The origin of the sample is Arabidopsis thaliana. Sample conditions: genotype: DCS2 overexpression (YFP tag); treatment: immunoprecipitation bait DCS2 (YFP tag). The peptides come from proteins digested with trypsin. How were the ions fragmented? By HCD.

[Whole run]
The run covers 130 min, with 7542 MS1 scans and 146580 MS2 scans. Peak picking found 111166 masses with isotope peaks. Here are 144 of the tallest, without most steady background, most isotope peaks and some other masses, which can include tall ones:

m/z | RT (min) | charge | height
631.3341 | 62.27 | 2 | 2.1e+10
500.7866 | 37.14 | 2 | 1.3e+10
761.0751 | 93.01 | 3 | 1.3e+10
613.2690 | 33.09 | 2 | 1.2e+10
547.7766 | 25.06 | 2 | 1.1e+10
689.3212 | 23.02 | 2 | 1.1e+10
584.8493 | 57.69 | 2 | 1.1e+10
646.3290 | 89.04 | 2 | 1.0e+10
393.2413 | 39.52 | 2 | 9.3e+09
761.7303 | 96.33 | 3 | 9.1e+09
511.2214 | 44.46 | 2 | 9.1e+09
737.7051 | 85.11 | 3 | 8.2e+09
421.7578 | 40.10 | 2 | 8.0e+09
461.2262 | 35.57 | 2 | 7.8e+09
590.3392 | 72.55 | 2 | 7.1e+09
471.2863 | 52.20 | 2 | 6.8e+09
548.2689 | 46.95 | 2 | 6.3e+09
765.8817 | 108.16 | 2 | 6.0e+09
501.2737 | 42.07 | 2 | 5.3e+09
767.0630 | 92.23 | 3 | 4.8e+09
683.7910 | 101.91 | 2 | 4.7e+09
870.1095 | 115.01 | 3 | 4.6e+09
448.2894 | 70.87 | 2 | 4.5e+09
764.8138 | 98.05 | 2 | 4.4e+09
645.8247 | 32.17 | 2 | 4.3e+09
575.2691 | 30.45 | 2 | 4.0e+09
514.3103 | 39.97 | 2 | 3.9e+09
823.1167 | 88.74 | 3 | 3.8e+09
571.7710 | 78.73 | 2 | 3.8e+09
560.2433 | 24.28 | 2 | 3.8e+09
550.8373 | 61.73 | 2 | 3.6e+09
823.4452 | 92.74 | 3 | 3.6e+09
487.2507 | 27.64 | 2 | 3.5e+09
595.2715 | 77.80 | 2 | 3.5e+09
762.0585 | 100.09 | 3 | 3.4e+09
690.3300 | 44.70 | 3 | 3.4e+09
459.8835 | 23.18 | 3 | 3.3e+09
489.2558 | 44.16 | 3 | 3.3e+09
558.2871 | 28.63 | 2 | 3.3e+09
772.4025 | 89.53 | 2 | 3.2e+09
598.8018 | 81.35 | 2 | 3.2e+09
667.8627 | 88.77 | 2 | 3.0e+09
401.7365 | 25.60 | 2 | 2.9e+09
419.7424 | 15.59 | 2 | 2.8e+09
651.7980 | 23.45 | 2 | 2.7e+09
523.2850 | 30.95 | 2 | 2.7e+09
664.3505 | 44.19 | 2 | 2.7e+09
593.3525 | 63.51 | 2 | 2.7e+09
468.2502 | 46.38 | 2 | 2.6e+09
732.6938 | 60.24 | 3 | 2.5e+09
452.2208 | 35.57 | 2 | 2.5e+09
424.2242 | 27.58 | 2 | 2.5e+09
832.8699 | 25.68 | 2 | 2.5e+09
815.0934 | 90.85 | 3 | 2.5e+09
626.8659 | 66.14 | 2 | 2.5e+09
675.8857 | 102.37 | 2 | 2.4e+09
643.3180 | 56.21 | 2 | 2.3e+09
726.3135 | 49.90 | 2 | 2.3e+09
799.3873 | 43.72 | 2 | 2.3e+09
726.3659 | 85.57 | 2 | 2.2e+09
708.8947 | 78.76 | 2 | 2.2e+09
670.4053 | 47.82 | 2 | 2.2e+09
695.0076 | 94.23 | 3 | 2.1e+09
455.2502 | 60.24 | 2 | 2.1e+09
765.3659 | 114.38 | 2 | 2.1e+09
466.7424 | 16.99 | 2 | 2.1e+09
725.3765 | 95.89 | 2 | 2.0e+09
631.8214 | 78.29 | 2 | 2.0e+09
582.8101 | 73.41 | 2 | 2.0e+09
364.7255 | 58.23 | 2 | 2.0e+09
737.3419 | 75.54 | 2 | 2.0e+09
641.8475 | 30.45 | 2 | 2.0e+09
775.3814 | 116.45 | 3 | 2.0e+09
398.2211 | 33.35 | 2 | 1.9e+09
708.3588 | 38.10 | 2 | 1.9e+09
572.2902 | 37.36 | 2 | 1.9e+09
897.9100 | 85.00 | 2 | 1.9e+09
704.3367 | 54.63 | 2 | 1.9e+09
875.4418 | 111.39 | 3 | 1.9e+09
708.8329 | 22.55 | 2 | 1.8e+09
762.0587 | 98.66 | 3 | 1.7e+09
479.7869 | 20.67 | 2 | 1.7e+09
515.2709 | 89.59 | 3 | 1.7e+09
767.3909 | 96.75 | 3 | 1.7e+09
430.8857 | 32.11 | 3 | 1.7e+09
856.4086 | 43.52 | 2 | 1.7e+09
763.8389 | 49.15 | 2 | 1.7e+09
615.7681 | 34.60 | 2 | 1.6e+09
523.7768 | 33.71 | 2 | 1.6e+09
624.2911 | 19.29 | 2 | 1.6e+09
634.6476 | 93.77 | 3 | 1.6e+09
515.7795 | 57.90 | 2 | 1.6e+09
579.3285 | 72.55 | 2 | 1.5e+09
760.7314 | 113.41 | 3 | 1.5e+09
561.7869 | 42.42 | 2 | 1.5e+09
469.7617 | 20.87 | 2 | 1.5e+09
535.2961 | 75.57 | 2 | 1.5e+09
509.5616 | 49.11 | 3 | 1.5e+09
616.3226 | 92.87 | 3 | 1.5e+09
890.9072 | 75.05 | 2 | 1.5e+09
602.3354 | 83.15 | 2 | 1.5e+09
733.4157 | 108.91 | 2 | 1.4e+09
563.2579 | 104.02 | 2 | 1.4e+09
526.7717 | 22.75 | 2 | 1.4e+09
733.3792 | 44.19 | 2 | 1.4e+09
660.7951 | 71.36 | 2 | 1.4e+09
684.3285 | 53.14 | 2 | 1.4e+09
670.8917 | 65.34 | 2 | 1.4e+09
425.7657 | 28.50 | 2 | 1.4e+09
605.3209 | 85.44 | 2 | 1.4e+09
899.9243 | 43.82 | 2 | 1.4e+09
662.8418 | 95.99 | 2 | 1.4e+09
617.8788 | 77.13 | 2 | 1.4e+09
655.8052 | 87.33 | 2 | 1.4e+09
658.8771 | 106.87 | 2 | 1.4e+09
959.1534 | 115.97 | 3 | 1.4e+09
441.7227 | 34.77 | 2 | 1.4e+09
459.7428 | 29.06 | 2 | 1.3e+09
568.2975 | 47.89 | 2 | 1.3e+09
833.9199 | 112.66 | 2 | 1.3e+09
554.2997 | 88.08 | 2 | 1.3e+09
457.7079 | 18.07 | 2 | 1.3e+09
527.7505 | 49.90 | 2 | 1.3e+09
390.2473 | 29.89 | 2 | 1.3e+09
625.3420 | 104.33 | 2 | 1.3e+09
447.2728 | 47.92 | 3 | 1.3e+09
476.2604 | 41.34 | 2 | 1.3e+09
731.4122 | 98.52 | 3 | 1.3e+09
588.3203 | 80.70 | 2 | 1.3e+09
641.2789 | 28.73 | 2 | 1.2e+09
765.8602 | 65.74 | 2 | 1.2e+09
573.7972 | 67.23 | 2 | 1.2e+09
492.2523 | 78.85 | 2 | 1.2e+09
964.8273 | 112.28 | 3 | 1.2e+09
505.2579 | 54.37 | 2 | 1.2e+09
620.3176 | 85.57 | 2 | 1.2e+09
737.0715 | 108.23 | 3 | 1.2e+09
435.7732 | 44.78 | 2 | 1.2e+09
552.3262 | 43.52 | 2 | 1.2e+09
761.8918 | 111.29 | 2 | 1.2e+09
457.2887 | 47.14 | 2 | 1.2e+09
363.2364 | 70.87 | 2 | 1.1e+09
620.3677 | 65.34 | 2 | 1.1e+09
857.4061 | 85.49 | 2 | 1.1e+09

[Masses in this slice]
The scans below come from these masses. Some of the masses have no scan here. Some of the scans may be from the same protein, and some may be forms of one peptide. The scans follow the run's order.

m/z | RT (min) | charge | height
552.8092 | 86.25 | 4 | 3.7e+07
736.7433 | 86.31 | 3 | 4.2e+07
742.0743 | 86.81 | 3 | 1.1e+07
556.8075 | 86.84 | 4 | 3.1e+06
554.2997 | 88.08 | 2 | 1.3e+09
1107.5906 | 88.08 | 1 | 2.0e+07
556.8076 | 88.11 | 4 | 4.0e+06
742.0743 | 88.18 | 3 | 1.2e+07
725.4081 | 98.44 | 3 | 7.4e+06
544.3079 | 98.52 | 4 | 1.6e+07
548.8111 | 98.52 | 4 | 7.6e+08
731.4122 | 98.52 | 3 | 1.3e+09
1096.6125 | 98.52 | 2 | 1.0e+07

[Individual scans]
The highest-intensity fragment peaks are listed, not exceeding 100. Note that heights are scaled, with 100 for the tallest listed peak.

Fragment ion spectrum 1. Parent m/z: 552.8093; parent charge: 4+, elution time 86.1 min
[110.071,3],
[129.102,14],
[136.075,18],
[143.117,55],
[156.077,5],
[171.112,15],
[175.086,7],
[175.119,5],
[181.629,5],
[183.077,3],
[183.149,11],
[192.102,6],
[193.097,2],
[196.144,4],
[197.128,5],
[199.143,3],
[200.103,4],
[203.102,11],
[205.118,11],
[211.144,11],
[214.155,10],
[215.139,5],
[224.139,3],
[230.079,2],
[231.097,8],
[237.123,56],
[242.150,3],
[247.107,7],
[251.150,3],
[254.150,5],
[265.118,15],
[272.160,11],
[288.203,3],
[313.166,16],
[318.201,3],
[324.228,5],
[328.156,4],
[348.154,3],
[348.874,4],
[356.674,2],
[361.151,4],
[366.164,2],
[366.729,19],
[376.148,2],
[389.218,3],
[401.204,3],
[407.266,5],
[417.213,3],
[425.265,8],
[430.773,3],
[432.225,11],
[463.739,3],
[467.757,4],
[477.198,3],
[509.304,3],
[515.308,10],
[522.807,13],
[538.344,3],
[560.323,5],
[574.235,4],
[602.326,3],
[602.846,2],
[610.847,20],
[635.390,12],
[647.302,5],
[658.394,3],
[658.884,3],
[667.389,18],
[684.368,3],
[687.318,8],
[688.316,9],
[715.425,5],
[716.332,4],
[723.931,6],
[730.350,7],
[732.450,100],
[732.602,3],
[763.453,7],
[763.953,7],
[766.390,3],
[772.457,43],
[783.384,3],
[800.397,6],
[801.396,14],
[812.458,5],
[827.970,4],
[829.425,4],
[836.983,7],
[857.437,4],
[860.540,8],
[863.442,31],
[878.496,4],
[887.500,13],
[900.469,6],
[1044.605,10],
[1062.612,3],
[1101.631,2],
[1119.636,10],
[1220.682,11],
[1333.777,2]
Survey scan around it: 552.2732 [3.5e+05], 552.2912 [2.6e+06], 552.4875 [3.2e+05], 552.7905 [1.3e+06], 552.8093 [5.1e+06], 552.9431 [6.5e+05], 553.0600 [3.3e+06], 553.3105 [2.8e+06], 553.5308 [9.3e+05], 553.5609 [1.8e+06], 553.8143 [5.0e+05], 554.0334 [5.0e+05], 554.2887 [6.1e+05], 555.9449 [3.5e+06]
What each peak is: 175.119 [y1] | 288.203 [y2] | 425.265 [y3] | 538.344 [y4] | 635.390 [y5] | 318.201 [y5²⁺] | 732.450 [y6] | 366.729 [y6²⁺] | 860.540 [y7] | 430.773 [y7²⁺] | 1062.612 [y8] | 1119.636 [y9] | 560.323 [y9²⁺] | 1220.682 [y10] | 610.847 [y10²⁺] | 1333.777 [y11] | 667.389 [y11²⁺] | 723.931 [y12²⁺] | 772.457 [y13²⁺] | 515.308 [y13³⁺] | 836.983 [y14²⁺] | 887.500 [y15²⁺] | 171.112 [b2] | 272.160 [b3] | 715.425 [y6-NH3] | 602.326 [y10-NH3²⁺] | 658.884 [y11-NH3²⁺] | 763.453 [y13-H2O²⁺] | 763.953 [y13-NH3²⁺] | 827.970 [y14-H2O²⁺] | 878.496 [y15-H2O²⁺] | 254.150 [b3-H2O] | 417.213 [b4-H2O] | 647.302 [b6-H2O] | 857.437 [b8-H2O] | 143.117 [a2] | 183.149 [int. PL-CO] | 197.128 [int. IT-H2O] | 203.102 [int. TE-CO] | 211.144 [int. PL] | 215.139 [int. IT] | 231.097 [int. TE] | 237.123 [int. TY-CO] | 247.107 [int. TY-H2O] | 251.150 [int. LH] | 265.118 [int. TY] | 324.228 [int. PLL] | 348.154 [int. TYT-H2O] | 361.151 [int. TGW[Oxidation]] | 366.164 [int. TYT] | 684.368 [int. PLLTGW[Oxidation]] | 110.071 [imm H] | 136.075 [imm Y]
Peptide: GITYTEPLLTGW[Oxidation]KPPLHIR
P(correct): 90%

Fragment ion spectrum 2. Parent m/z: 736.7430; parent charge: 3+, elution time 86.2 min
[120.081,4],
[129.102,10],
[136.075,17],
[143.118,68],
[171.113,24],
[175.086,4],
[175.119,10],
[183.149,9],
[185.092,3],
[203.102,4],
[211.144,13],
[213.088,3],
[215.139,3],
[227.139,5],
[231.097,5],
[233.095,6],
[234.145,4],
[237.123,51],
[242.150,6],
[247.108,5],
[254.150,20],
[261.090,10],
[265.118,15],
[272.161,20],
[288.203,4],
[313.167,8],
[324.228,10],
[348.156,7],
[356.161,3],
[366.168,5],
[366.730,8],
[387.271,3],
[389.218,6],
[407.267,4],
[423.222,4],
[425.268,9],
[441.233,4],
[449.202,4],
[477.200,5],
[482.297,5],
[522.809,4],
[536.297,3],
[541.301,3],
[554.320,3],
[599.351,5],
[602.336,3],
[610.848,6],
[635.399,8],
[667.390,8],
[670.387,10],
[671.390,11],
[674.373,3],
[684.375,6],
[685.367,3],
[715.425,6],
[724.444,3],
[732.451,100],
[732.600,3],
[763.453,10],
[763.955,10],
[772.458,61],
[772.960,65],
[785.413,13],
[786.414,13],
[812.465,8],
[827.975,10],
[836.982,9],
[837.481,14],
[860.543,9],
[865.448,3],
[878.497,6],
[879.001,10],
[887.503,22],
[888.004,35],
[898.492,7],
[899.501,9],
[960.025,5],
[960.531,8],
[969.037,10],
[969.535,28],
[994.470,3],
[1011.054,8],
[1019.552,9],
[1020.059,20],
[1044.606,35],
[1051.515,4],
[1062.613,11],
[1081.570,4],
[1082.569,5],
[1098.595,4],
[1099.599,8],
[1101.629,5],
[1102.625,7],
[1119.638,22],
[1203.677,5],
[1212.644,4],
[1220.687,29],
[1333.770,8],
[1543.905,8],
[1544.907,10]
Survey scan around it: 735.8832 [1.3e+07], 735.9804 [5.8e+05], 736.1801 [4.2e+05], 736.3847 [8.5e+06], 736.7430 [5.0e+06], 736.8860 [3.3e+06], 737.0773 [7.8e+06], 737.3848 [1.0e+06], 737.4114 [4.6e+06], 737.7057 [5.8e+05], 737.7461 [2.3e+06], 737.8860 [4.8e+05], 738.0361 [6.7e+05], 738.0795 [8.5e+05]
Same neutral mass as scan 1, in a different charge state and at about the same time. Shared peaks include scan 1's y9, y10, y10²⁺, y11, y11²⁺, y13²⁺, y14²⁺ and y15²⁺.
What each peak is: 175.119 [y1] | 288.203 [y2] | 635.399 [y5] | 732.451 [y6] | 366.730 [y6²⁺] | 860.543 [y7] | 1062.613 [y8] | 1119.638 [y9] | 1220.687 [y10] | 610.848 [y10²⁺] | 1333.770 [y11] | 667.390 [y11²⁺] | 1543.905 [y13] | 772.458 [y13²⁺] | 836.982 [y14²⁺] | 887.503 [y15²⁺] | 969.037 [y16²⁺] | 1019.552 [y17²⁺] | 171.113 [b2] | 272.161 [b3] | 715.425 [y6-NH3] | 1102.625 [y9-NH3] | 602.336 [y10-NH3²⁺] | 763.453 [y13-H2O²⁺] | 827.975 [y14-H2O²⁺] | 878.497 [y15-H2O²⁺] | 879.001 [y15-NH3²⁺] | 960.025 [y16-H2O²⁺] | 960.531 [y16-NH3²⁺] | 1011.054 [y17-NH3²⁺] | 254.150 [b3-H2O] | 143.118 [a2] | 183.149 [int. PL-CO] | 203.102 [int. TE-CO] | 211.144 [int. PL] | 213.088 [int. TE-H2O] | 215.139 [int. IT] | 231.097 [int. TE] | 237.123 [int. TY-CO] | 247.108 [int. TY-H2O] | 265.118 [int. TY] | 324.228 [int. PLL] | 348.156 [int. TYT-H2O] | 366.168 [int. TYT] | 441.233 [int. TEPL] | 482.297 [int. PLLTG] | 684.375 [int. PLLTGW[Oxidation]] | 136.075 [imm Y] | 763.955 [y13-H2O²⁺ M+1] | 772.960 [y13²⁺ M+1] | 837.481 [y14²⁺ M+1] | 888.004 [y15²⁺ M+1] | 1020.059 [y17²⁺ M+1] | 1544.907 [y13 M+1]
Peptide: GITYTEPLLTGW[Oxidation]KPPLHIR
P(correct): 90%

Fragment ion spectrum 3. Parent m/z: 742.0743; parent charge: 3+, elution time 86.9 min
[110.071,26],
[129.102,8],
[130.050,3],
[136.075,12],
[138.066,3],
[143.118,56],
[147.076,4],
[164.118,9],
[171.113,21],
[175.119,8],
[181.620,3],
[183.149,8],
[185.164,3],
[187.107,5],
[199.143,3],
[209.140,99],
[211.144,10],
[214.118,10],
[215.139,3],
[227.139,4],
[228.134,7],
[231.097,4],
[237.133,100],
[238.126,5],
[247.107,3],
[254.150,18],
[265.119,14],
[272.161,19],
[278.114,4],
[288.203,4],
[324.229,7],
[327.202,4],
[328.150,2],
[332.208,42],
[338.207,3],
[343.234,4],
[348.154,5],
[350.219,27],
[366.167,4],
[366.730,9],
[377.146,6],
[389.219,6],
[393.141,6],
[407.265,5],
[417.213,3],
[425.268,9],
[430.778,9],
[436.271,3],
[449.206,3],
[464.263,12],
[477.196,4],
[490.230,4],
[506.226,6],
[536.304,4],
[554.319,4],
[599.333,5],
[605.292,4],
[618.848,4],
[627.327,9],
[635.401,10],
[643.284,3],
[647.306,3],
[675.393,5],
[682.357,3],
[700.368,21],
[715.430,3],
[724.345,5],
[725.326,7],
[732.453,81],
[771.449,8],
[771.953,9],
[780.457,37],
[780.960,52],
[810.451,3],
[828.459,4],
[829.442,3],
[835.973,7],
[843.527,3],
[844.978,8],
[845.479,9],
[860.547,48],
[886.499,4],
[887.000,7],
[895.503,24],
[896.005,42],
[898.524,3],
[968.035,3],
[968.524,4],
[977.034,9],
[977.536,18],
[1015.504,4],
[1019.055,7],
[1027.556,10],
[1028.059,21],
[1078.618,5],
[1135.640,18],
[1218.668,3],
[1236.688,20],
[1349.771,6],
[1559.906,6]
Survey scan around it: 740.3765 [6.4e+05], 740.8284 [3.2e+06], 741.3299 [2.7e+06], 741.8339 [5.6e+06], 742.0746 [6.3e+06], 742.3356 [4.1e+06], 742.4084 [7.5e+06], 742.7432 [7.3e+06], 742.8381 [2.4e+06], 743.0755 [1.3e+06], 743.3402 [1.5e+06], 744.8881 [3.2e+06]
Compared with scan 1, this peptide measures about 15.99 Da heavier. Shared peaks include that scan's b3, y1, y2, y5, y6, y6²⁺, y7 and y7²⁺. Moved by the same mass, divided by the ion's charge: scan 1's y8 to 1078.618, y9 to 1135.640, y10 to 1236.688, y10²⁺ to 618.848, y11 to 1349.771.
What each peak is: 175.119 [y1] | 288.203 [y2] | 635.401 [y5] | 732.453 [y6] | 366.730 [y6²⁺] | 860.547 [y7] | 430.778 [y7²⁺] | 1078.618 [y8] | 1135.640 [y9] | 1236.688 [y10] | 618.848 [y10²⁺] | 1349.771 [y11] | 675.393 [y11²⁺] | 1559.906 [y13] | 780.457 [y13²⁺] | 844.978 [y14²⁺] | 895.503 [y15²⁺] | 977.034 [y16²⁺] | 1027.556 [y17²⁺] | 171.113 [b2] | 272.161 [b3] | 715.430 [y6-NH3] | 843.527 [y7-NH3] | 1218.668 [y10-H2O] | 771.449 [y13-H2O²⁺] | 835.973 [y14-H2O²⁺] | 886.499 [y15-H2O²⁺] | 968.035 [y16-H2O²⁺] | 968.524 [y16-NH3²⁺] | 254.150 [b3-H2O] | 417.213 [b4-H2O] | 647.306 [b6-H2O] | 143.118 [a2] | 183.149 [int. PL-CO] | 211.144 [int. PL] | 215.139 [int. IT] | 231.097 [int. TE] | 247.107 [int. TY-H2O] | 265.119 [int. TY] | 324.229 [int. PLL] | 328.150 [int. TEP] | 348.154 [int. TYT-H2O] | 366.167 [int. TYT] | 377.146 [int. TGW[Dioxidation]] | 490.230 [int. LTGW[Dioxidation]] | 700.368 [int. PLLTGW[Dioxidation]] | 110.071 [imm H] | 136.075 [imm Y] | 771.953 [y13-H2O²⁺ M+1] | 780.960 [y13²⁺ M+1] | 845.479 [y14²⁺ M+1] | 887.000 [y15-H2O²⁺ M+1] | 896.005 [y15²⁺ M+1] | 977.536 [y16²⁺ M+1] | 1028.059 [y17²⁺ M+1]
Peptide: GITYTEPLLTGW[Dioxidation]KPPLHIR
P(correct): 90%

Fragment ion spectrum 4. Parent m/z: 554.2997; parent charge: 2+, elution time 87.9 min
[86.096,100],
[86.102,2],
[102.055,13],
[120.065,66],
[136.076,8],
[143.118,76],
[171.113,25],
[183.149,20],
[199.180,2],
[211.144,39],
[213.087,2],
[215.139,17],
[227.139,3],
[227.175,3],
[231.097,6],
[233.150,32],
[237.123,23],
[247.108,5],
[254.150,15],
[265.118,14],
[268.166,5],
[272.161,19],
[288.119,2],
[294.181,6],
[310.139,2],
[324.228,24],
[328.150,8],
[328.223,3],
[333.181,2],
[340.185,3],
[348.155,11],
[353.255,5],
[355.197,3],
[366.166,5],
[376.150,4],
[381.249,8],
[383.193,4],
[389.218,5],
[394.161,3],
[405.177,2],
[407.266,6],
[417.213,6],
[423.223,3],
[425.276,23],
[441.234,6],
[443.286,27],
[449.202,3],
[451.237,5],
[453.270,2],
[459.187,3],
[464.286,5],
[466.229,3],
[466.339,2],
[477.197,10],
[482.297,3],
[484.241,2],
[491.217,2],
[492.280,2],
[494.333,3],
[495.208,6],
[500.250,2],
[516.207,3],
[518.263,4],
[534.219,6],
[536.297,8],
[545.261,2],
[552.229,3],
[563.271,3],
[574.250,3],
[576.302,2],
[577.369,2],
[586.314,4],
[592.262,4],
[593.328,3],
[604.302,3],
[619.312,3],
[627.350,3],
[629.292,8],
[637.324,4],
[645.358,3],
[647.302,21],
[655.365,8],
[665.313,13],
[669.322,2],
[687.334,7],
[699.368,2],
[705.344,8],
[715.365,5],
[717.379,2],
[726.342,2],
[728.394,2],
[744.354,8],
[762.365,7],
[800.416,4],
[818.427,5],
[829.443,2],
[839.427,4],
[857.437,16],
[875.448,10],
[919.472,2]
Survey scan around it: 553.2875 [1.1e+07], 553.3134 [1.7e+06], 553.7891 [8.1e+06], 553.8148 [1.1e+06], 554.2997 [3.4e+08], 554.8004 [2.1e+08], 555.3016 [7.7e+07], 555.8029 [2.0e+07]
Relative to scan 2, this peptide measures about 1100.62 Da lighter. Shared peaks include that scan's b2 and b3. Moved by the same mass: that scan's y10 to 120.065 (y1 here), y11 to 233.150 (y2 here), y13 to 443.286 (y4 here).
What each peak is: 120.065 [y1] | 233.150 [y2] | 443.286 [y4] | 171.113 [b2] | 272.161 [b3] | 665.313 [b6] | 762.365 [b7] | 875.448 [b8] | 102.055 [y1-H2O] | 215.139 [y2-H2O] | 328.223 [y3-H2O] | 425.276 [y4-H2O] | 655.365 [y6-H2O] | 818.427 [y7-H2O] | 919.472 [y8-H2O] | 254.150 [b3-H2O] | 417.213 [b4-H2O] | 518.263 [b5-H2O] | 647.302 [b6-H2O] | 744.354 [b7-H2O] | 857.437 [b8-H2O] | 143.118 [a2] | 183.149 [int. PL-CO] | 199.180 [int. LL-CO] | 211.144 [int. PL] | 213.087 [int. TE-H2O] | 227.175 [int. LL] | 231.097 [int. TE] | 237.123 [int. TY-CO] | 247.108 [int. TY-H2O] | 265.118 [int. TY] | 310.139 [int. TEP-H2O] | 324.228 [int. PLL] | 328.150 [int. TEP] | 340.185 [int. EPL] | 348.155 [int. TYT-H2O] | 366.166 [int. TYT] | 376.150 [int. YTE-H2O] | 394.161 [int. YTE] | 441.234 [int. TEPL] | 453.270 [int. EPLL] | 491.217 [int. YTEP] | 495.208 [int. TYTE] | 86.096 [imm L/I] | 136.076 [imm Y]
Peptide: GITYTEPLLT
P(correct): 99%

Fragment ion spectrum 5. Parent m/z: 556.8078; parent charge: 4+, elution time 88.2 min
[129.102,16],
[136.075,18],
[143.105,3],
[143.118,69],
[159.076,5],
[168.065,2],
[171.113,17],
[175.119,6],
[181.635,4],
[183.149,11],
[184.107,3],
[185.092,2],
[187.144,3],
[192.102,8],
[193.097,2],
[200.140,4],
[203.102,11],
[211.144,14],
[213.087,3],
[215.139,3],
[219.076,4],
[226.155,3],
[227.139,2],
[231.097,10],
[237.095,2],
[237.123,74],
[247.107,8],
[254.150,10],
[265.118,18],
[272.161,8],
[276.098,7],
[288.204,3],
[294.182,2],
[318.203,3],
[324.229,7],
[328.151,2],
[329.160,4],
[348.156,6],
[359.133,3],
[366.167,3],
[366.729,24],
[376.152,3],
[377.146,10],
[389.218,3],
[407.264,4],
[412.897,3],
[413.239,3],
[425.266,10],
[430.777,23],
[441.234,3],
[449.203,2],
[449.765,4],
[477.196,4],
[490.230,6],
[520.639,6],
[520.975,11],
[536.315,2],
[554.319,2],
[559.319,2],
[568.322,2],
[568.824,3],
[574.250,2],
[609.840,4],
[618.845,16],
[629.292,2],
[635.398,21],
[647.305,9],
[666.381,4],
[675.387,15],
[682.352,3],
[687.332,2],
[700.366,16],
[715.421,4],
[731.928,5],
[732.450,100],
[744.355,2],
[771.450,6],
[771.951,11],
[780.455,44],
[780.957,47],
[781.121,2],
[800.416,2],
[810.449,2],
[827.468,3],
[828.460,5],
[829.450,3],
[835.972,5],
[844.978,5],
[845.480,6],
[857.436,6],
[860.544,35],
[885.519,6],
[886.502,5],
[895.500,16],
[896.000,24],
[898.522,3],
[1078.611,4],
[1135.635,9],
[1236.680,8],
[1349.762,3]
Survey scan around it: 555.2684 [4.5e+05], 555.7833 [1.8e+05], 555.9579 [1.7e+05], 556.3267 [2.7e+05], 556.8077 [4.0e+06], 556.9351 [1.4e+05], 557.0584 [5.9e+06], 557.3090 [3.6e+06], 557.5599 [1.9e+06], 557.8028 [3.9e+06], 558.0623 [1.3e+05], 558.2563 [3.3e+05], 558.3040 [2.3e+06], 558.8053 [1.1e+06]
The same neutral mass as scan 3, at another charge. Recurring here: that scan's y9, y10, y10²⁺, y11, y11²⁺, y13²⁺, y14²⁺ and y15²⁺.
What each peak is: 175.119 [y1] | 288.204 [y2] | 425.266 [y3] | 635.398 [y5] | 318.203 [y5²⁺] | 732.450 [y6] | 366.729 [y6²⁺] | 860.544 [y7] | 430.777 [y7²⁺] | 1078.611 [y8] | 1135.635 [y9] | 568.322 [y9²⁺] | 1236.680 [y10] | 618.845 [y10²⁺] | 412.897 [y10³⁺] | 1349.762 [y11] | 675.387 [y11²⁺] | 731.928 [y12²⁺] | 780.455 [y13²⁺] | 520.639 [y13³⁺] | 844.978 [y14²⁺] | 895.500 [y15²⁺] | 171.113 [b2] | 272.161 [b3] | 715.421 [y6-NH3] | 609.840 [y10-H2O²⁺] | 666.381 [y11-H2O²⁺] | 771.450 [y13-H2O²⁺] | 835.972 [y14-H2O²⁺] | 886.502 [y15-H2O²⁺] | 254.150 [b3-H2O] | 647.305 [b6-H2O] | 744.355 [b7-H2O] | 857.436 [b8-H2O] | 143.118 [a2] | 159.076 [int. TG] | 183.149 [int. PL-CO] | 187.144 [int. IT-CO] | 203.102 [int. TE-CO] | 211.144 [int. PL] | 213.087 [int. TE-H2O] | 215.139 [int. IT] | 226.155 [int. KP] | 231.097 [int. TE] | 237.123 [int. TY-CO] | 247.107 [int. TY-H2O] | 265.118 [int. TY] | 276.098 [int. GW[Dioxidation]] | 324.229 [int. PLL] | 328.151 [int. TEP] | 348.156 [int. TYT-H2O] | 359.133 [int. TGW[Dioxidation]-H2O] | 366.167 [int. TYT] | 377.146 [int. TGW[Dioxidation]] | 441.234 [int. TEPL] | 490.230 [int. LTGW[Dioxidation]] | 700.366 [int. PLLTGW[Dioxidation]] | 136.075 [imm Y] | 568.824 [y9²⁺ M+1] | 780.957 [y13²⁺ M+1] | 845.480 [y14²⁺ M+1] | 896.000 [y15²⁺ M+1]
Peptide: GITYTEPLLTGW[Dioxidation]KPPLHIR
P(correct): 90%

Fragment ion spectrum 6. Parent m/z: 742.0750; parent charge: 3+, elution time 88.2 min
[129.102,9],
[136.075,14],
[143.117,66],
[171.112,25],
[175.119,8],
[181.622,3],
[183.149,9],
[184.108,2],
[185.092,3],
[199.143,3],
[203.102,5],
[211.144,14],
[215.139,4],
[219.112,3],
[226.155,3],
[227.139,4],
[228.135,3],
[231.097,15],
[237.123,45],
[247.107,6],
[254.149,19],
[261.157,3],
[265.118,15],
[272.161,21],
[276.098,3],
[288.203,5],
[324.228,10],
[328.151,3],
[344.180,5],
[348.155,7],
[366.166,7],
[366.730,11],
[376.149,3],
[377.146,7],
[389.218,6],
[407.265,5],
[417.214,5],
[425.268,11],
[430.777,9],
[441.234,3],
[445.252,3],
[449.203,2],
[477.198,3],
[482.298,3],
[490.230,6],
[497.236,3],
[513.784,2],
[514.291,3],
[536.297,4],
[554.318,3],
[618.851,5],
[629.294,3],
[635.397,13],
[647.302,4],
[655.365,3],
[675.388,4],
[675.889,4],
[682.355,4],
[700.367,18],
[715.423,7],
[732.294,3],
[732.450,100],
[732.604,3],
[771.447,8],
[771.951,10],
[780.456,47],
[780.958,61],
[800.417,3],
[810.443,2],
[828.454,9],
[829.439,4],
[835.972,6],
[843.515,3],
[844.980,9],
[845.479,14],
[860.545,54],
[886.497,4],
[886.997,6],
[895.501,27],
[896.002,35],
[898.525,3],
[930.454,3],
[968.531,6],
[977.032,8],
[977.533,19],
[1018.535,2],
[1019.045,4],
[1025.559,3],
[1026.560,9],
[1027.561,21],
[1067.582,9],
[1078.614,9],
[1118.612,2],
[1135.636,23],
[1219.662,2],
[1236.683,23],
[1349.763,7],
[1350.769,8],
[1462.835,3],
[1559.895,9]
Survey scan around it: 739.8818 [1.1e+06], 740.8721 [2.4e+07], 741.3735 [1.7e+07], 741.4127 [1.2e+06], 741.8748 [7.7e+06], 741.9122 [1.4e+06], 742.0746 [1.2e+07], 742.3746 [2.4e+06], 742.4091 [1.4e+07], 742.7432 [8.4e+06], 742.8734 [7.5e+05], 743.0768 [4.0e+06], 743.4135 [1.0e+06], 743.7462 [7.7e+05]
The same neutral mass as scan 5, in a different charge state and at about the same time. Shared peaks include that scan's y9, y10, y10²⁺, y11, y11²⁺, y13²⁺, y14²⁺ and y15²⁺.
What each peak is: 175.119 [y1] | 288.203 [y2] | 635.397 [y5] | 732.450 [y6] | 366.730 [y6²⁺] | 860.545 [y7] | 430.777 [y7²⁺] | 1078.614 [y8] | 1135.636 [y9] | 1236.683 [y10] | 618.851 [y10²⁺] | 1349.763 [y11] | 675.388 [y11²⁺] | 1559.895 [y13] | 780.456 [y13²⁺] | 844.980 [y14²⁺] | 895.501 [y15²⁺] | 977.032 [y16²⁺] | 1027.561 [y17²⁺] | 171.112 [b2] | 272.161 [b3] | 1025.559 [b18²⁺] | 715.423 [y6-NH3] | 843.515 [y7-NH3] | 1118.612 [y9-NH3] | 1219.662 [y10-NH3] | 771.447 [y13-H2O²⁺] | 835.972 [y14-H2O²⁺] | 886.497 [y15-H2O²⁺] | 1019.045 [y17-NH3²⁺] | 254.149 [b3-H2O] | 417.214 [b4-H2O] | 647.302 [b6-H2O] | 143.117 [a2] | 183.149 [int. PL-CO] | 203.102 [int. TE-CO] | 211.144 [int. PL] | 215.139 [int. IT] | 226.155 [int. KP] | 231.097 [int. TE] | 237.123 [int. TY-CO] | 247.107 [int. TY-H2O] | 265.118 [int. TY] | 276.098 [int. GW[Dioxidation]] | 324.228 [int. PLL] | 328.151 [int. TEP] | 348.155 [int. TYT-H2O] | 366.166 [int. TYT] | 377.146 [int. TGW[Dioxidation]] | 441.234 [int. TEPL] | 445.252 [int. PPLH] | 482.298 [int. PLLTG] | 490.230 [int. LTGW[Dioxidation]] | 700.367 [int. PLLTGW[Dioxidation]] | 136.075 [imm Y] | 675.889 [y11²⁺ M+1] | 771.951 [y13-H2O²⁺ M+1] | 780.958 [y13²⁺ M+1] | 845.479 [y14²⁺ M+1] | 886.997 [y15-H2O²⁺ M+1] | 896.002 [y15²⁺ M+1] | 1350.769 [y11 M+1]
Peptide: GITYTEPLLTGW[Dioxidation]KPPLHIR
P(correct): 90%

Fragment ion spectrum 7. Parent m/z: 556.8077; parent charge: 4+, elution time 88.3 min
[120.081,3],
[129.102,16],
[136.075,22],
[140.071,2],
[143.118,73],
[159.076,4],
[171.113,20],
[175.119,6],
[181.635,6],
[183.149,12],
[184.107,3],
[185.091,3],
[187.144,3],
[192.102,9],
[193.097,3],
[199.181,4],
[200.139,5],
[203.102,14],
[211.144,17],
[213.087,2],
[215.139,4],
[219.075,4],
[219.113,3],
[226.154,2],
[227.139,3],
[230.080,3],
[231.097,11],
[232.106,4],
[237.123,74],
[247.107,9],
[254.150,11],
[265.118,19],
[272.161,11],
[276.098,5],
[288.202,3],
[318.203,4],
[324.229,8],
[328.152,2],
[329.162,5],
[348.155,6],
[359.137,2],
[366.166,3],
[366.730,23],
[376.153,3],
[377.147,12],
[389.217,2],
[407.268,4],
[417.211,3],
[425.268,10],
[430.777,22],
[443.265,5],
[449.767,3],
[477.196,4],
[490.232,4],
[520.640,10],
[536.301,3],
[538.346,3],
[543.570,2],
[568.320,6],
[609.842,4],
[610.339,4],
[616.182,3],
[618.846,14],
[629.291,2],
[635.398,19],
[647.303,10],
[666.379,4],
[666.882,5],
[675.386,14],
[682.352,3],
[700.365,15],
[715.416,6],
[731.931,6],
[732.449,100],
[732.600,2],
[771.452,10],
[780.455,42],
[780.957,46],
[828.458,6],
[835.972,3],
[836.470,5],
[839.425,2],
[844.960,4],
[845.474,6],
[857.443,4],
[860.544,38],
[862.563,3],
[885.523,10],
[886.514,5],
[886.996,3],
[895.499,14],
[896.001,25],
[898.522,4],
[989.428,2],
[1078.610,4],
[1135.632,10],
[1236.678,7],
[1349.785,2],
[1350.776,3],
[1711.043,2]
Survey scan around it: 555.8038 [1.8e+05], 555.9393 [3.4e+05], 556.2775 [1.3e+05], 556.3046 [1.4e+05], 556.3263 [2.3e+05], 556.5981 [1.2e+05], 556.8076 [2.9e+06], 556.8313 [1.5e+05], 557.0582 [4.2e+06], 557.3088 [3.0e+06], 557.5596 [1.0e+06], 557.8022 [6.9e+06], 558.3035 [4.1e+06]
The same precursor as scan 5 and at about the same time. Recurring here: that scan's y9²⁺, y10, y10²⁺, y11²⁺, y12²⁺, y13²⁺, y13³⁺ and y15²⁺.
What each peak is: 175.119 [y1] | 288.202 [y2] | 538.346 [y4] | 635.398 [y5] | 318.203 [y5²⁺] | 732.449 [y6] | 366.730 [y6²⁺] | 860.544 [y7] | 430.777 [y7²⁺] | 1078.610 [y8] | 1135.632 [y9] | 568.320 [y9²⁺] | 1236.678 [y10] | 618.846 [y10²⁺] | 675.386 [y11²⁺] | 731.931 [y12²⁺] | 780.455 [y13²⁺] | 520.640 [y13³⁺] | 895.499 [y15²⁺] | 171.113 [b2] | 272.161 [b3] | 715.416 [y6-NH3] | 609.842 [y10-H2O²⁺] | 610.339 [y10-NH3²⁺] | 666.379 [y11-H2O²⁺] | 666.882 [y11-NH3²⁺] | 771.452 [y13-H2O²⁺] | 835.972 [y14-H2O²⁺] | 836.470 [y14-NH3²⁺] | 886.996 [y15-NH3²⁺] | 254.150 [b3-H2O] | 417.211 [b4-H2O] | 647.303 [b6-H2O] | 857.443 [b8-H2O] | 143.118 [a2] | 159.076 [int. TG] | 183.149 [int. PL-CO] | 187.144 [int. IT-CO] | 203.102 [int. TE-CO] | 211.144 [int. PL] | 213.087 [int. TE-H2O] | 215.139 [int. IT] | 226.154 [int. KP] | 231.097 [int. TE] | 237.123 [int. TY-CO] | 247.107 [int. TY-H2O] | 265.118 [int. TY] | 276.098 [int. GW[Dioxidation]] | 324.229 [int. PLL] | 328.152 [int. TEP] | 348.155 [int. TYT-H2O] | 359.137 [int. TGW[Dioxidation]-H2O] | 366.166 [int. TYT] | 377.147 [int. TGW[Dioxidation]] | 490.232 [int. LTGW[Dioxidation]] | 700.365 [int. PLLTGW[Dioxidation]] | 136.075 [imm Y] | 780.957 [y13²⁺ M+1] | 896.001 [y15²⁺ M+1]
Peptide: GITYTEPLLTGW[Dioxidation]KPPLHIR
P(correct): 90%

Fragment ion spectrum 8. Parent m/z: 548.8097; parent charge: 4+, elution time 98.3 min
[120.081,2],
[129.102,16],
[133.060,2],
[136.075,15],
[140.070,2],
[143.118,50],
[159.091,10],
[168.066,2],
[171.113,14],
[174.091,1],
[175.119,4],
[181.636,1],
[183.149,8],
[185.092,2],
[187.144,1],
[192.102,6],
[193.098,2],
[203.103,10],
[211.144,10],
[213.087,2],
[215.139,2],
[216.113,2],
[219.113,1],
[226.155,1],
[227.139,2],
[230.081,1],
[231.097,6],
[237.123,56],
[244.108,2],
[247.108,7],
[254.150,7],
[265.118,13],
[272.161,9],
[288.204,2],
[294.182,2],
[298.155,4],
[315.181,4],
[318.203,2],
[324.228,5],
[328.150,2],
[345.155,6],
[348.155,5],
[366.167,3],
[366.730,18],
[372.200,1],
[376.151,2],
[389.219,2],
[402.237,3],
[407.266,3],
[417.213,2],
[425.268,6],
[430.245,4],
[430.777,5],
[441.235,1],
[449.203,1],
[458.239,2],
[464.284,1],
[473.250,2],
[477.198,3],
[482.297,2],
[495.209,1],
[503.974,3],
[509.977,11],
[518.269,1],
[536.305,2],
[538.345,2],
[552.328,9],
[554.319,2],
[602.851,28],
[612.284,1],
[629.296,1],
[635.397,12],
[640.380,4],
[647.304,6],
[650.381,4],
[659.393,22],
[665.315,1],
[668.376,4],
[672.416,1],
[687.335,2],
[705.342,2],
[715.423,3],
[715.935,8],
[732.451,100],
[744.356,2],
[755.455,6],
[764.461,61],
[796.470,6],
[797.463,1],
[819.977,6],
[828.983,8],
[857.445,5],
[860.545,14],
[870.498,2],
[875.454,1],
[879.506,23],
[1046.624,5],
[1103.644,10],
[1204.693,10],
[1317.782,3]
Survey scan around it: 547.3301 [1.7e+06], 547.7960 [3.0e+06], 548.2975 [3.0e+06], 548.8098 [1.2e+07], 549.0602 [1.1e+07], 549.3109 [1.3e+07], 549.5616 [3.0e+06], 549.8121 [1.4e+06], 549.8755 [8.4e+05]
Relative to scan 2, this peptide measures about 16.00 Da lighter. The peaks in common include scan 2's b2, b3, y1, y2, y5, y6, y6²⁺ and y7. Shifted by that mass, divided by the ion's charge: that scan's y8 to 1046.624, y9 to 1103.644, y10 to 1204.693, y10²⁺ to 602.851, y11 to 1317.782.
What each peak is: 175.119 [y1] | 288.204 [y2] | 538.345 [y4] | 635.397 [y5] | 318.203 [y5²⁺] | 732.451 [y6] | 366.730 [y6²⁺] | 860.545 [y7] | 430.777 [y7²⁺] | 1046.624 [y8] | 1103.644 [y9] | 552.328 [y9²⁺] | 1204.693 [y10] | 602.851 [y10²⁺] | 402.237 [y10³⁺] | 1317.782 [y11] | 659.393 [y11²⁺] | 715.935 [y12²⁺] | 764.461 [y13²⁺] | 509.977 [y13³⁺] | 828.983 [y14²⁺] | 879.506 [y15²⁺] | 171.113 [b2] | 272.161 [b3] | 665.315 [b6] | 875.454 [b8] | 715.423 [y6-NH3] | 755.455 [y13-H2O²⁺] | 819.977 [y14-H2O²⁺] | 870.498 [y15-H2O²⁺] | 254.150 [b3-H2O] | 417.213 [b4-H2O] | 647.304 [b6-H2O] | 744.356 [b7-H2O] | 857.445 [b8-H2O] | 143.118 [a2] | 183.149 [int. PL-CO] | 187.144 [int. IT-CO] | 203.103 [int. TE-CO] | 211.144 [int. PL] | 213.087 [int. TE-H2O] | 215.139 [int. IT] | 216.113 [int. GW-CO] | 226.155 [int. KP] | 231.097 [int. TE] | 237.123 [int. TY-CO] | 244.108 [int. GW] | 247.108 [int. TY-H2O] | 265.118 [int. TY] | 315.181 [int. WK] | 324.228 [int. PLL] | 328.150 [int. TEP] | 345.155 [int. TGW] | 348.155 [int. TYT-H2O] | 366.167 [int. TYT] | 441.235 [int. TEPL] | 458.239 [int. LTGW] | 473.250 [int. TGWK] | 482.297 [int. PLLTG] | 495.209 [int. TYTE] | 668.376 [int. PLLTGW] | 136.075 [imm Y] | 159.091 [imm W]
Peptide: GITYTEPLLTGWKPPLHIR
P(correct): 99%

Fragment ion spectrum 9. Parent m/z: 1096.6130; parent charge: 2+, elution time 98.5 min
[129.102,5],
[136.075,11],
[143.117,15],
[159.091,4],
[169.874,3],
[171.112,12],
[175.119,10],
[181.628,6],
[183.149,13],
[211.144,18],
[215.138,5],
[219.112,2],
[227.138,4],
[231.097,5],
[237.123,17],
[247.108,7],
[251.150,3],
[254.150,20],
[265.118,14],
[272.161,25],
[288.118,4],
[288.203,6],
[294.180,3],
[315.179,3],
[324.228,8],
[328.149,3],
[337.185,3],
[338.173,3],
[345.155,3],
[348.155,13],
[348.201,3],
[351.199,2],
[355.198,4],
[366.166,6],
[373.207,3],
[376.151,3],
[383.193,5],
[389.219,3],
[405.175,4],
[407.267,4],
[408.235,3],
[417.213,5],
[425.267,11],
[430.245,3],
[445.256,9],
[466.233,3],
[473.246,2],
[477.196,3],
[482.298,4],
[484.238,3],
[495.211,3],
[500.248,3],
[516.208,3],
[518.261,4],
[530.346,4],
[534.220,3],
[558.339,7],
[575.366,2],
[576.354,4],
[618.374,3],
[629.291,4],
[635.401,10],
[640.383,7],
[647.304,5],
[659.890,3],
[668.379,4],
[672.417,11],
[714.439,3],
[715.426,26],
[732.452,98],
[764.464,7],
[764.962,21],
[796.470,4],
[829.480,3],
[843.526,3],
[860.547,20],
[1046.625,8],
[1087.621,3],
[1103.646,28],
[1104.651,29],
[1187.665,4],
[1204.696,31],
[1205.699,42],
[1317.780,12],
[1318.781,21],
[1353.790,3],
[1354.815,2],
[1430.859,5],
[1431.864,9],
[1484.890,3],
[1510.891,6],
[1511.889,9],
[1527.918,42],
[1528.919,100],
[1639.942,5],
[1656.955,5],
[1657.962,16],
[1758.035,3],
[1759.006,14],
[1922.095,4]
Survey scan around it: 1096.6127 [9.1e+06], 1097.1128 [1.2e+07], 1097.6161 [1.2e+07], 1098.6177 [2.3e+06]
The same neutral mass as scan 8, in a different charge state and at about the same time. Recurring here: scan 8's y5, y6, y7, y8, y9, y10, y11 and y13²⁺.
What each peak is: 175.119 [y1] | 288.203 [y2] | 425.267 [y3] | 635.401 [y5] | 732.452 [y6] | 860.547 [y7] | 1046.625 [y8] | 1103.646 [y9] | 1204.696 [y10] | 1317.780 [y11] | 1430.859 [y12] | 1527.918 [y13] | 764.464 [y13²⁺] | 1656.955 [y14] | 171.112 [b2] | 272.161 [b3] | 408.235 [y3-NH3] | 618.374 [y5-NH3] | 715.426 [y6-NH3] | 843.526 [y7-NH3] | 1187.665 [y10-NH3] | 1510.891 [y13-NH3] | 1639.942 [y14-NH3] | 254.150 [b3-H2O] | 417.213 [b4-H2O] | 518.261 [b5-H2O] | 647.304 [b6-H2O] | 143.117 [a2] | 1087.621 [p-H2O²⁺] | 183.149 [int. PL-CO] | 211.144 [int. PL] | 215.138 [int. IT] | 231.097 [int. TE] | 237.123 [int. TY-CO] | 247.108 [int. TY-H2O] | 251.150 [int. LH] | 265.118 [int. TY] | 315.179 [int. WK] | 324.228 [int. PLL] | 328.149 [int. TEP] | 345.155 [int. TGW] | 348.155 [int. TYT-H2O] | 348.201 [int. PLH] | 366.166 [int. TYT] | 445.256 [int. PPLH] | 482.298 [int. PLLTG] | 495.211 [int. TYTE] | 558.339 [int. PPLHI] | 668.379 [int. PLLTGW] | 136.075 [imm Y] | 159.091 [imm W] | 1104.651 [y9 M+1] | 1205.699 [y10 M+1] | 1511.889 [y13-NH3 M+1]
Peptide: GITYTEPLLTGWKPPLHIR
P(correct): 99%

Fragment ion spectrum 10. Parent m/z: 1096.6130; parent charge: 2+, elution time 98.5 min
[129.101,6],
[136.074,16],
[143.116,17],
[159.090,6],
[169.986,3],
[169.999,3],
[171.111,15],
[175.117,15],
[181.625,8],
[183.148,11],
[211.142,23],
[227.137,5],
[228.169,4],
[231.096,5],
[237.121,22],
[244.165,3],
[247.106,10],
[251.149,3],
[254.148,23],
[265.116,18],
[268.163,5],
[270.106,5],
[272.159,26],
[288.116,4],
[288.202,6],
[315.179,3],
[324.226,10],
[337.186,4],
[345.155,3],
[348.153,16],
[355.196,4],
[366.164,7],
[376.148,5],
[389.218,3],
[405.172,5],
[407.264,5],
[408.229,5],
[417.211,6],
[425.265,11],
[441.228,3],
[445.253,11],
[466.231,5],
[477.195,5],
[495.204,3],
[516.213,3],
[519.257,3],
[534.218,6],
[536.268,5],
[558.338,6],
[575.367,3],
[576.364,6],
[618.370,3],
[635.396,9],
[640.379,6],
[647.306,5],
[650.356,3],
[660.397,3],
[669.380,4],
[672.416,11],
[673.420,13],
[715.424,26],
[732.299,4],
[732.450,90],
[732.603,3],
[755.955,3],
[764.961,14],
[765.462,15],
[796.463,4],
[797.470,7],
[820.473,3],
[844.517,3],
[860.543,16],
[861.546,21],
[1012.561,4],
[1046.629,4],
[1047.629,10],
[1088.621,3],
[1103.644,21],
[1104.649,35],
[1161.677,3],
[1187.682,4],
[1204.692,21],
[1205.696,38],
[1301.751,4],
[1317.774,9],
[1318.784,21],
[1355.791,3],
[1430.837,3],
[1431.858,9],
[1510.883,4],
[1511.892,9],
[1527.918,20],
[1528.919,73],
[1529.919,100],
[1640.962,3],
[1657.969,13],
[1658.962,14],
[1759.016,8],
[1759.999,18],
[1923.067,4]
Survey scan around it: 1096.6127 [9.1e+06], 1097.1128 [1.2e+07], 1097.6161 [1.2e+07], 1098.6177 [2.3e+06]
The same precursor as scan 9 and at about the same time. Shared peaks include scan 9's y6, y7, y8, y9, y10, y11, y12 and y13.
What each peak is: 175.117 [y1] | 288.202 [y2] | 425.265 [y3] | 635.396 [y5] | 732.450 [y6] | 860.543 [y7] | 1046.629 [y8] | 1103.644 [y9] | 1204.692 [y10] | 1317.774 [y11] | 1430.837 [y12] | 1527.918 [y13] | 171.111 [b2] | 272.159 [b3] | 536.268 [b5] | 408.229 [y3-NH3] | 618.370 [y5-NH3] | 715.424 [y6-NH3] | 1187.682 [y10-NH3] | 1510.883 [y13-NH3] | 755.955 [y13-NH3²⁺] | 820.473 [y14-NH3²⁺] | 254.148 [b3-H2O] | 417.211 [b4-H2O] | 647.306 [b6-H2O] | 143.116 [a2] | 244.165 [a3] | 324.226 [int. PLL] | 345.155 [int. TGW] | 348.153 [int. TYT-H2O] | 366.164 [int. TYT] | 445.253 [int. PPLH] | 495.204 [int. TYTE] | 558.338 [int. PPLHI] | 136.074 [imm Y] | 159.090 [imm W]
Peptide: GITYTEPLLTGWKPPLHIR
P(correct): 99%

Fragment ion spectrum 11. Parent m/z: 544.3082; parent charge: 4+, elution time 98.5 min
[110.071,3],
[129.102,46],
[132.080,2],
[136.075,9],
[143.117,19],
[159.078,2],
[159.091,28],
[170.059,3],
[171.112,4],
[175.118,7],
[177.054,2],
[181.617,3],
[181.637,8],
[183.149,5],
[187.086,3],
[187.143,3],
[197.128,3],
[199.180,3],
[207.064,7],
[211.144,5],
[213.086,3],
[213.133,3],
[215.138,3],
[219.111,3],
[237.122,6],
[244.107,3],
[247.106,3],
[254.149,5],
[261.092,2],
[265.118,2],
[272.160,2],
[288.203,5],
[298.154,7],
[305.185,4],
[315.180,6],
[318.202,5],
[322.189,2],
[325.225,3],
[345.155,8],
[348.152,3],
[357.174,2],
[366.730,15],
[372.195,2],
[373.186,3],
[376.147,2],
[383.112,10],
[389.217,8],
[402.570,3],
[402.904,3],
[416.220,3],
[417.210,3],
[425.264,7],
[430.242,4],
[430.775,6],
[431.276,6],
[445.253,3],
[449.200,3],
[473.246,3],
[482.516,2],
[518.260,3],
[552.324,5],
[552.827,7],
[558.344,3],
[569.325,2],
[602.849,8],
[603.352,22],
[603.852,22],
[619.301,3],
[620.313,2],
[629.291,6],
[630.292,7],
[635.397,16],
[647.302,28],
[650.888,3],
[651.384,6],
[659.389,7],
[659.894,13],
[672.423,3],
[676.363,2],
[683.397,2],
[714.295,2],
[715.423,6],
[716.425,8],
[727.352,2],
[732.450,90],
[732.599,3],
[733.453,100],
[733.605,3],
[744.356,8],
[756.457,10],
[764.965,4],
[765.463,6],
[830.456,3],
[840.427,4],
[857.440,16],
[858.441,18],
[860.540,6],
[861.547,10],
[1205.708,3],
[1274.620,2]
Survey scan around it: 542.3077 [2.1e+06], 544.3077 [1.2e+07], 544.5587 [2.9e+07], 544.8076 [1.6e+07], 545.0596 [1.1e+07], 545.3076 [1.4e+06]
Against scan 8, this peptide measures about 18.01 Da lighter. The peaks in common include scan 8's y5²⁺, y6, y6²⁺, y7, y7²⁺, y9²⁺, y10²⁺ and y11²⁺. Shifted by that mass: that scan's b6 to 647.302, b8 to 857.440.
What each peak is: 175.118 [y1] | 288.203 [y2] | 425.264 [y3] | 213.133 [y3²⁺] | 635.397 [y5] | 318.202 [y5²⁺] | 732.450 [y6] | 366.730 [y6²⁺] | 860.540 [y7] | 430.775 [y7²⁺] | 552.324 [y9²⁺] | 602.849 [y10²⁺] | 659.389 [y11²⁺] | 171.112 [b2] | 272.160 [b3] | 518.260 [b5] | 647.302 [b6] | 744.356 [b7] | 857.440 [b8] | 715.423 [y6-NH3] | 650.888 [y11-NH3²⁺] | 254.149 [b3-H2O] | 417.210 [b4-H2O] | 629.291 [b6-H2O] | 143.117 [a2] | 159.078 [int. TG] | 183.149 [int. PL-CO] | 187.143 [int. IT-CO] | 197.128 [int. IT-H2O] | 211.144 [int. PL] | 213.086 [int. T[Dehydrated]E] | 215.138 [int. IT] | 219.111 [int. YT[Dehydrated]-CO] | 237.122 [int. TY-CO] | 244.107 [int. GW] | 247.106 [int. YT[Dehydrated]] | 265.118 [int. TY] | 315.180 [int. WK] | 345.155 [int. TGW] | 348.152 [int. TYT[Dehydrated]] | 376.147 [int. YT[Dehydrated]E] | 445.253 [int. PPLH] | 473.246 [int. TGWK] | 110.071 [imm H] | 136.075 [imm Y] | 159.091 [imm W] | 431.276 [y7²⁺ M+1]
Peptide: GITYT[Dehydrated]EPLLTGWKPPLHIR
P(correct): 55%
Also possible: GITYTE[Dehydrated]PLLTGWKPPLHIR (confidence 20%); GIT[Dehydrated]YTEPLLTGWKPPLHIR (confidence 10%)
Same sequence; the site is what is uncertain.

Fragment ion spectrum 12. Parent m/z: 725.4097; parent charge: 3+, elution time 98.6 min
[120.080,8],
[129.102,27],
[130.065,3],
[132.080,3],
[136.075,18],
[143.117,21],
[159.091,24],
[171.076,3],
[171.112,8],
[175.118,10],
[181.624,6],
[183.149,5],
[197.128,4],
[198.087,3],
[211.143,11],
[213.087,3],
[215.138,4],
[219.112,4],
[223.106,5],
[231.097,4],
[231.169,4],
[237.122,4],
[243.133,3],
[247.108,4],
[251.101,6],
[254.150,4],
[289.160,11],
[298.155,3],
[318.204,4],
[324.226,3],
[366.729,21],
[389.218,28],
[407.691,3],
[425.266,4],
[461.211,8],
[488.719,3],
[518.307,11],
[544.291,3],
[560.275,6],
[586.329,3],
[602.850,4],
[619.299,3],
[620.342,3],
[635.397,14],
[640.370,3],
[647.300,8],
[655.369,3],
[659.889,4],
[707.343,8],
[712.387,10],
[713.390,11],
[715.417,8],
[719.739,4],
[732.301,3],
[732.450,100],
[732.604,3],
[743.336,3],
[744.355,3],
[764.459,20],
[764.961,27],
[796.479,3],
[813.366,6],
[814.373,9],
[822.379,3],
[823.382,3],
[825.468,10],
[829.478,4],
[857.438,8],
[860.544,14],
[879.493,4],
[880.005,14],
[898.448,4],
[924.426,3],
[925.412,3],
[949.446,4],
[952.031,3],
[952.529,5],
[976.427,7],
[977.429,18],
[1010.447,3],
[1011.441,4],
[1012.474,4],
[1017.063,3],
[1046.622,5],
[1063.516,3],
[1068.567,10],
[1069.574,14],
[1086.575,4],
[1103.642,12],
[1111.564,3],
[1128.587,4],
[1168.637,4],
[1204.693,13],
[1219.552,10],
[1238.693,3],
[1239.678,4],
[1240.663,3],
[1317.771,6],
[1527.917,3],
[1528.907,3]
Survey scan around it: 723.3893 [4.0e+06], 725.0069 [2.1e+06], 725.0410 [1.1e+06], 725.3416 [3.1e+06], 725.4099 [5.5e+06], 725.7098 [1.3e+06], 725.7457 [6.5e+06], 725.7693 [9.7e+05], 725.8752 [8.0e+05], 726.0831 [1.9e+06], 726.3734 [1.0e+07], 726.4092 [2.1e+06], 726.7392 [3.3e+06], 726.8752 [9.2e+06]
What each peak is: 175.118 [y1] | 425.266 [y3] | 635.397 [y5] | 318.204 [y5²⁺] | 732.450 [y6] | 366.729 [y6²⁺] | 860.544 [y7] | 1046.622 [y8] | 1103.642 [y9] | 1204.693 [y10] | 602.850 [y10²⁺] | 1317.771 [y11] | 1527.917 [y13] | 764.459 [y13²⁺] | 171.112 [b2] | 254.150 [b3] | 647.300 [b6] | 744.355 [b7] | 857.438 [b8] | 1128.587 [b11] | 715.417 [y6-NH3] | 952.031 [y16-H2O²⁺] | 143.117 [a2] | 719.739 [p-NH3³⁺] | 183.149 [int. PL-CO] | 197.128 [int. IT[Dehydrated]] | 211.143 [int. PL] | 213.087 [int. TE-H2O] | 215.138 [int. LT] | 219.112 [int. T[Dehydrated]Y-CO] | 231.097 [int. TE] | 247.108 [int. T[Dehydrated]Y] | 324.226 [int. PLL] | 136.075 [imm Y] | 159.091 [imm W] | 764.961 [y13²⁺ M+1] | 952.529 [y16-H2O²⁺ M+1] | 1528.907 [y13 M+1]
Peptide: GIT[Dehydrated]YTEPLLTGWKPPLHIR
P(correct): 45%
Also possible: GITYT[Dehydrated]EPLLTGWKPPLHIR (confidence 30%); GITYTE[Dehydrated]PLLTGWKPPLHIR (confidence 10%); anything else (confidence 15%)
Same sequence; the site is what is uncertain.

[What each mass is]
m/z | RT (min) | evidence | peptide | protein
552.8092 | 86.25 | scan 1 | GITYTEPLLTGW[Oxidation]KPPLHIR | RH35
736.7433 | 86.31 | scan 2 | GITYTEPLLTGW[Oxidation]KPPLHIR | RH35
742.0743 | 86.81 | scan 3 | GITYTEPLLTGW[Dioxidation]KPPLHIR | RH35
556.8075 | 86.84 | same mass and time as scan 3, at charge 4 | GITYTEPLLTGW[Dioxidation]KPPLHIR | RH35
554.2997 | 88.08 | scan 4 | GITYTEPLLT | RH35
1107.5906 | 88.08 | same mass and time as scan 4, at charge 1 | GITYTEPLLT | RH35
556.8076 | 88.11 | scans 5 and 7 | GITYTEPLLTGW[Dioxidation]KPPLHIR | RH35
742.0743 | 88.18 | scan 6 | GITYTEPLLTGW[Dioxidation]KPPLHIR | RH35
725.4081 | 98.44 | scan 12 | GIT[Dehydrated]YTEPLLTGWKPPLHIR (site uncertain) | RH35
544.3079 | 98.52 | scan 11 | GITYT[Dehydrated]EPLLTGWKPPLHIR (site uncertain) | RH35
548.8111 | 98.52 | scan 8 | GITYTEPLLTGWKPPLHIR | RH35
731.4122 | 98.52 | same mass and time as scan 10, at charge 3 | GITYTEPLLTGWKPPLHIR | RH35
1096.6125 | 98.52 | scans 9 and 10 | GITYTEPLLTGWKPPLHIR | RH35

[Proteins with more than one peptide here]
- Scans 1, 2, 3, 4, 5, 6, 7, 8, 9, 10, 11 and 12: 2 peptides of DEAD-box ATP-dependent RNA helicase 35 (RH35, Q9LU46). These scans cover residues 100-118 of its 591 residues.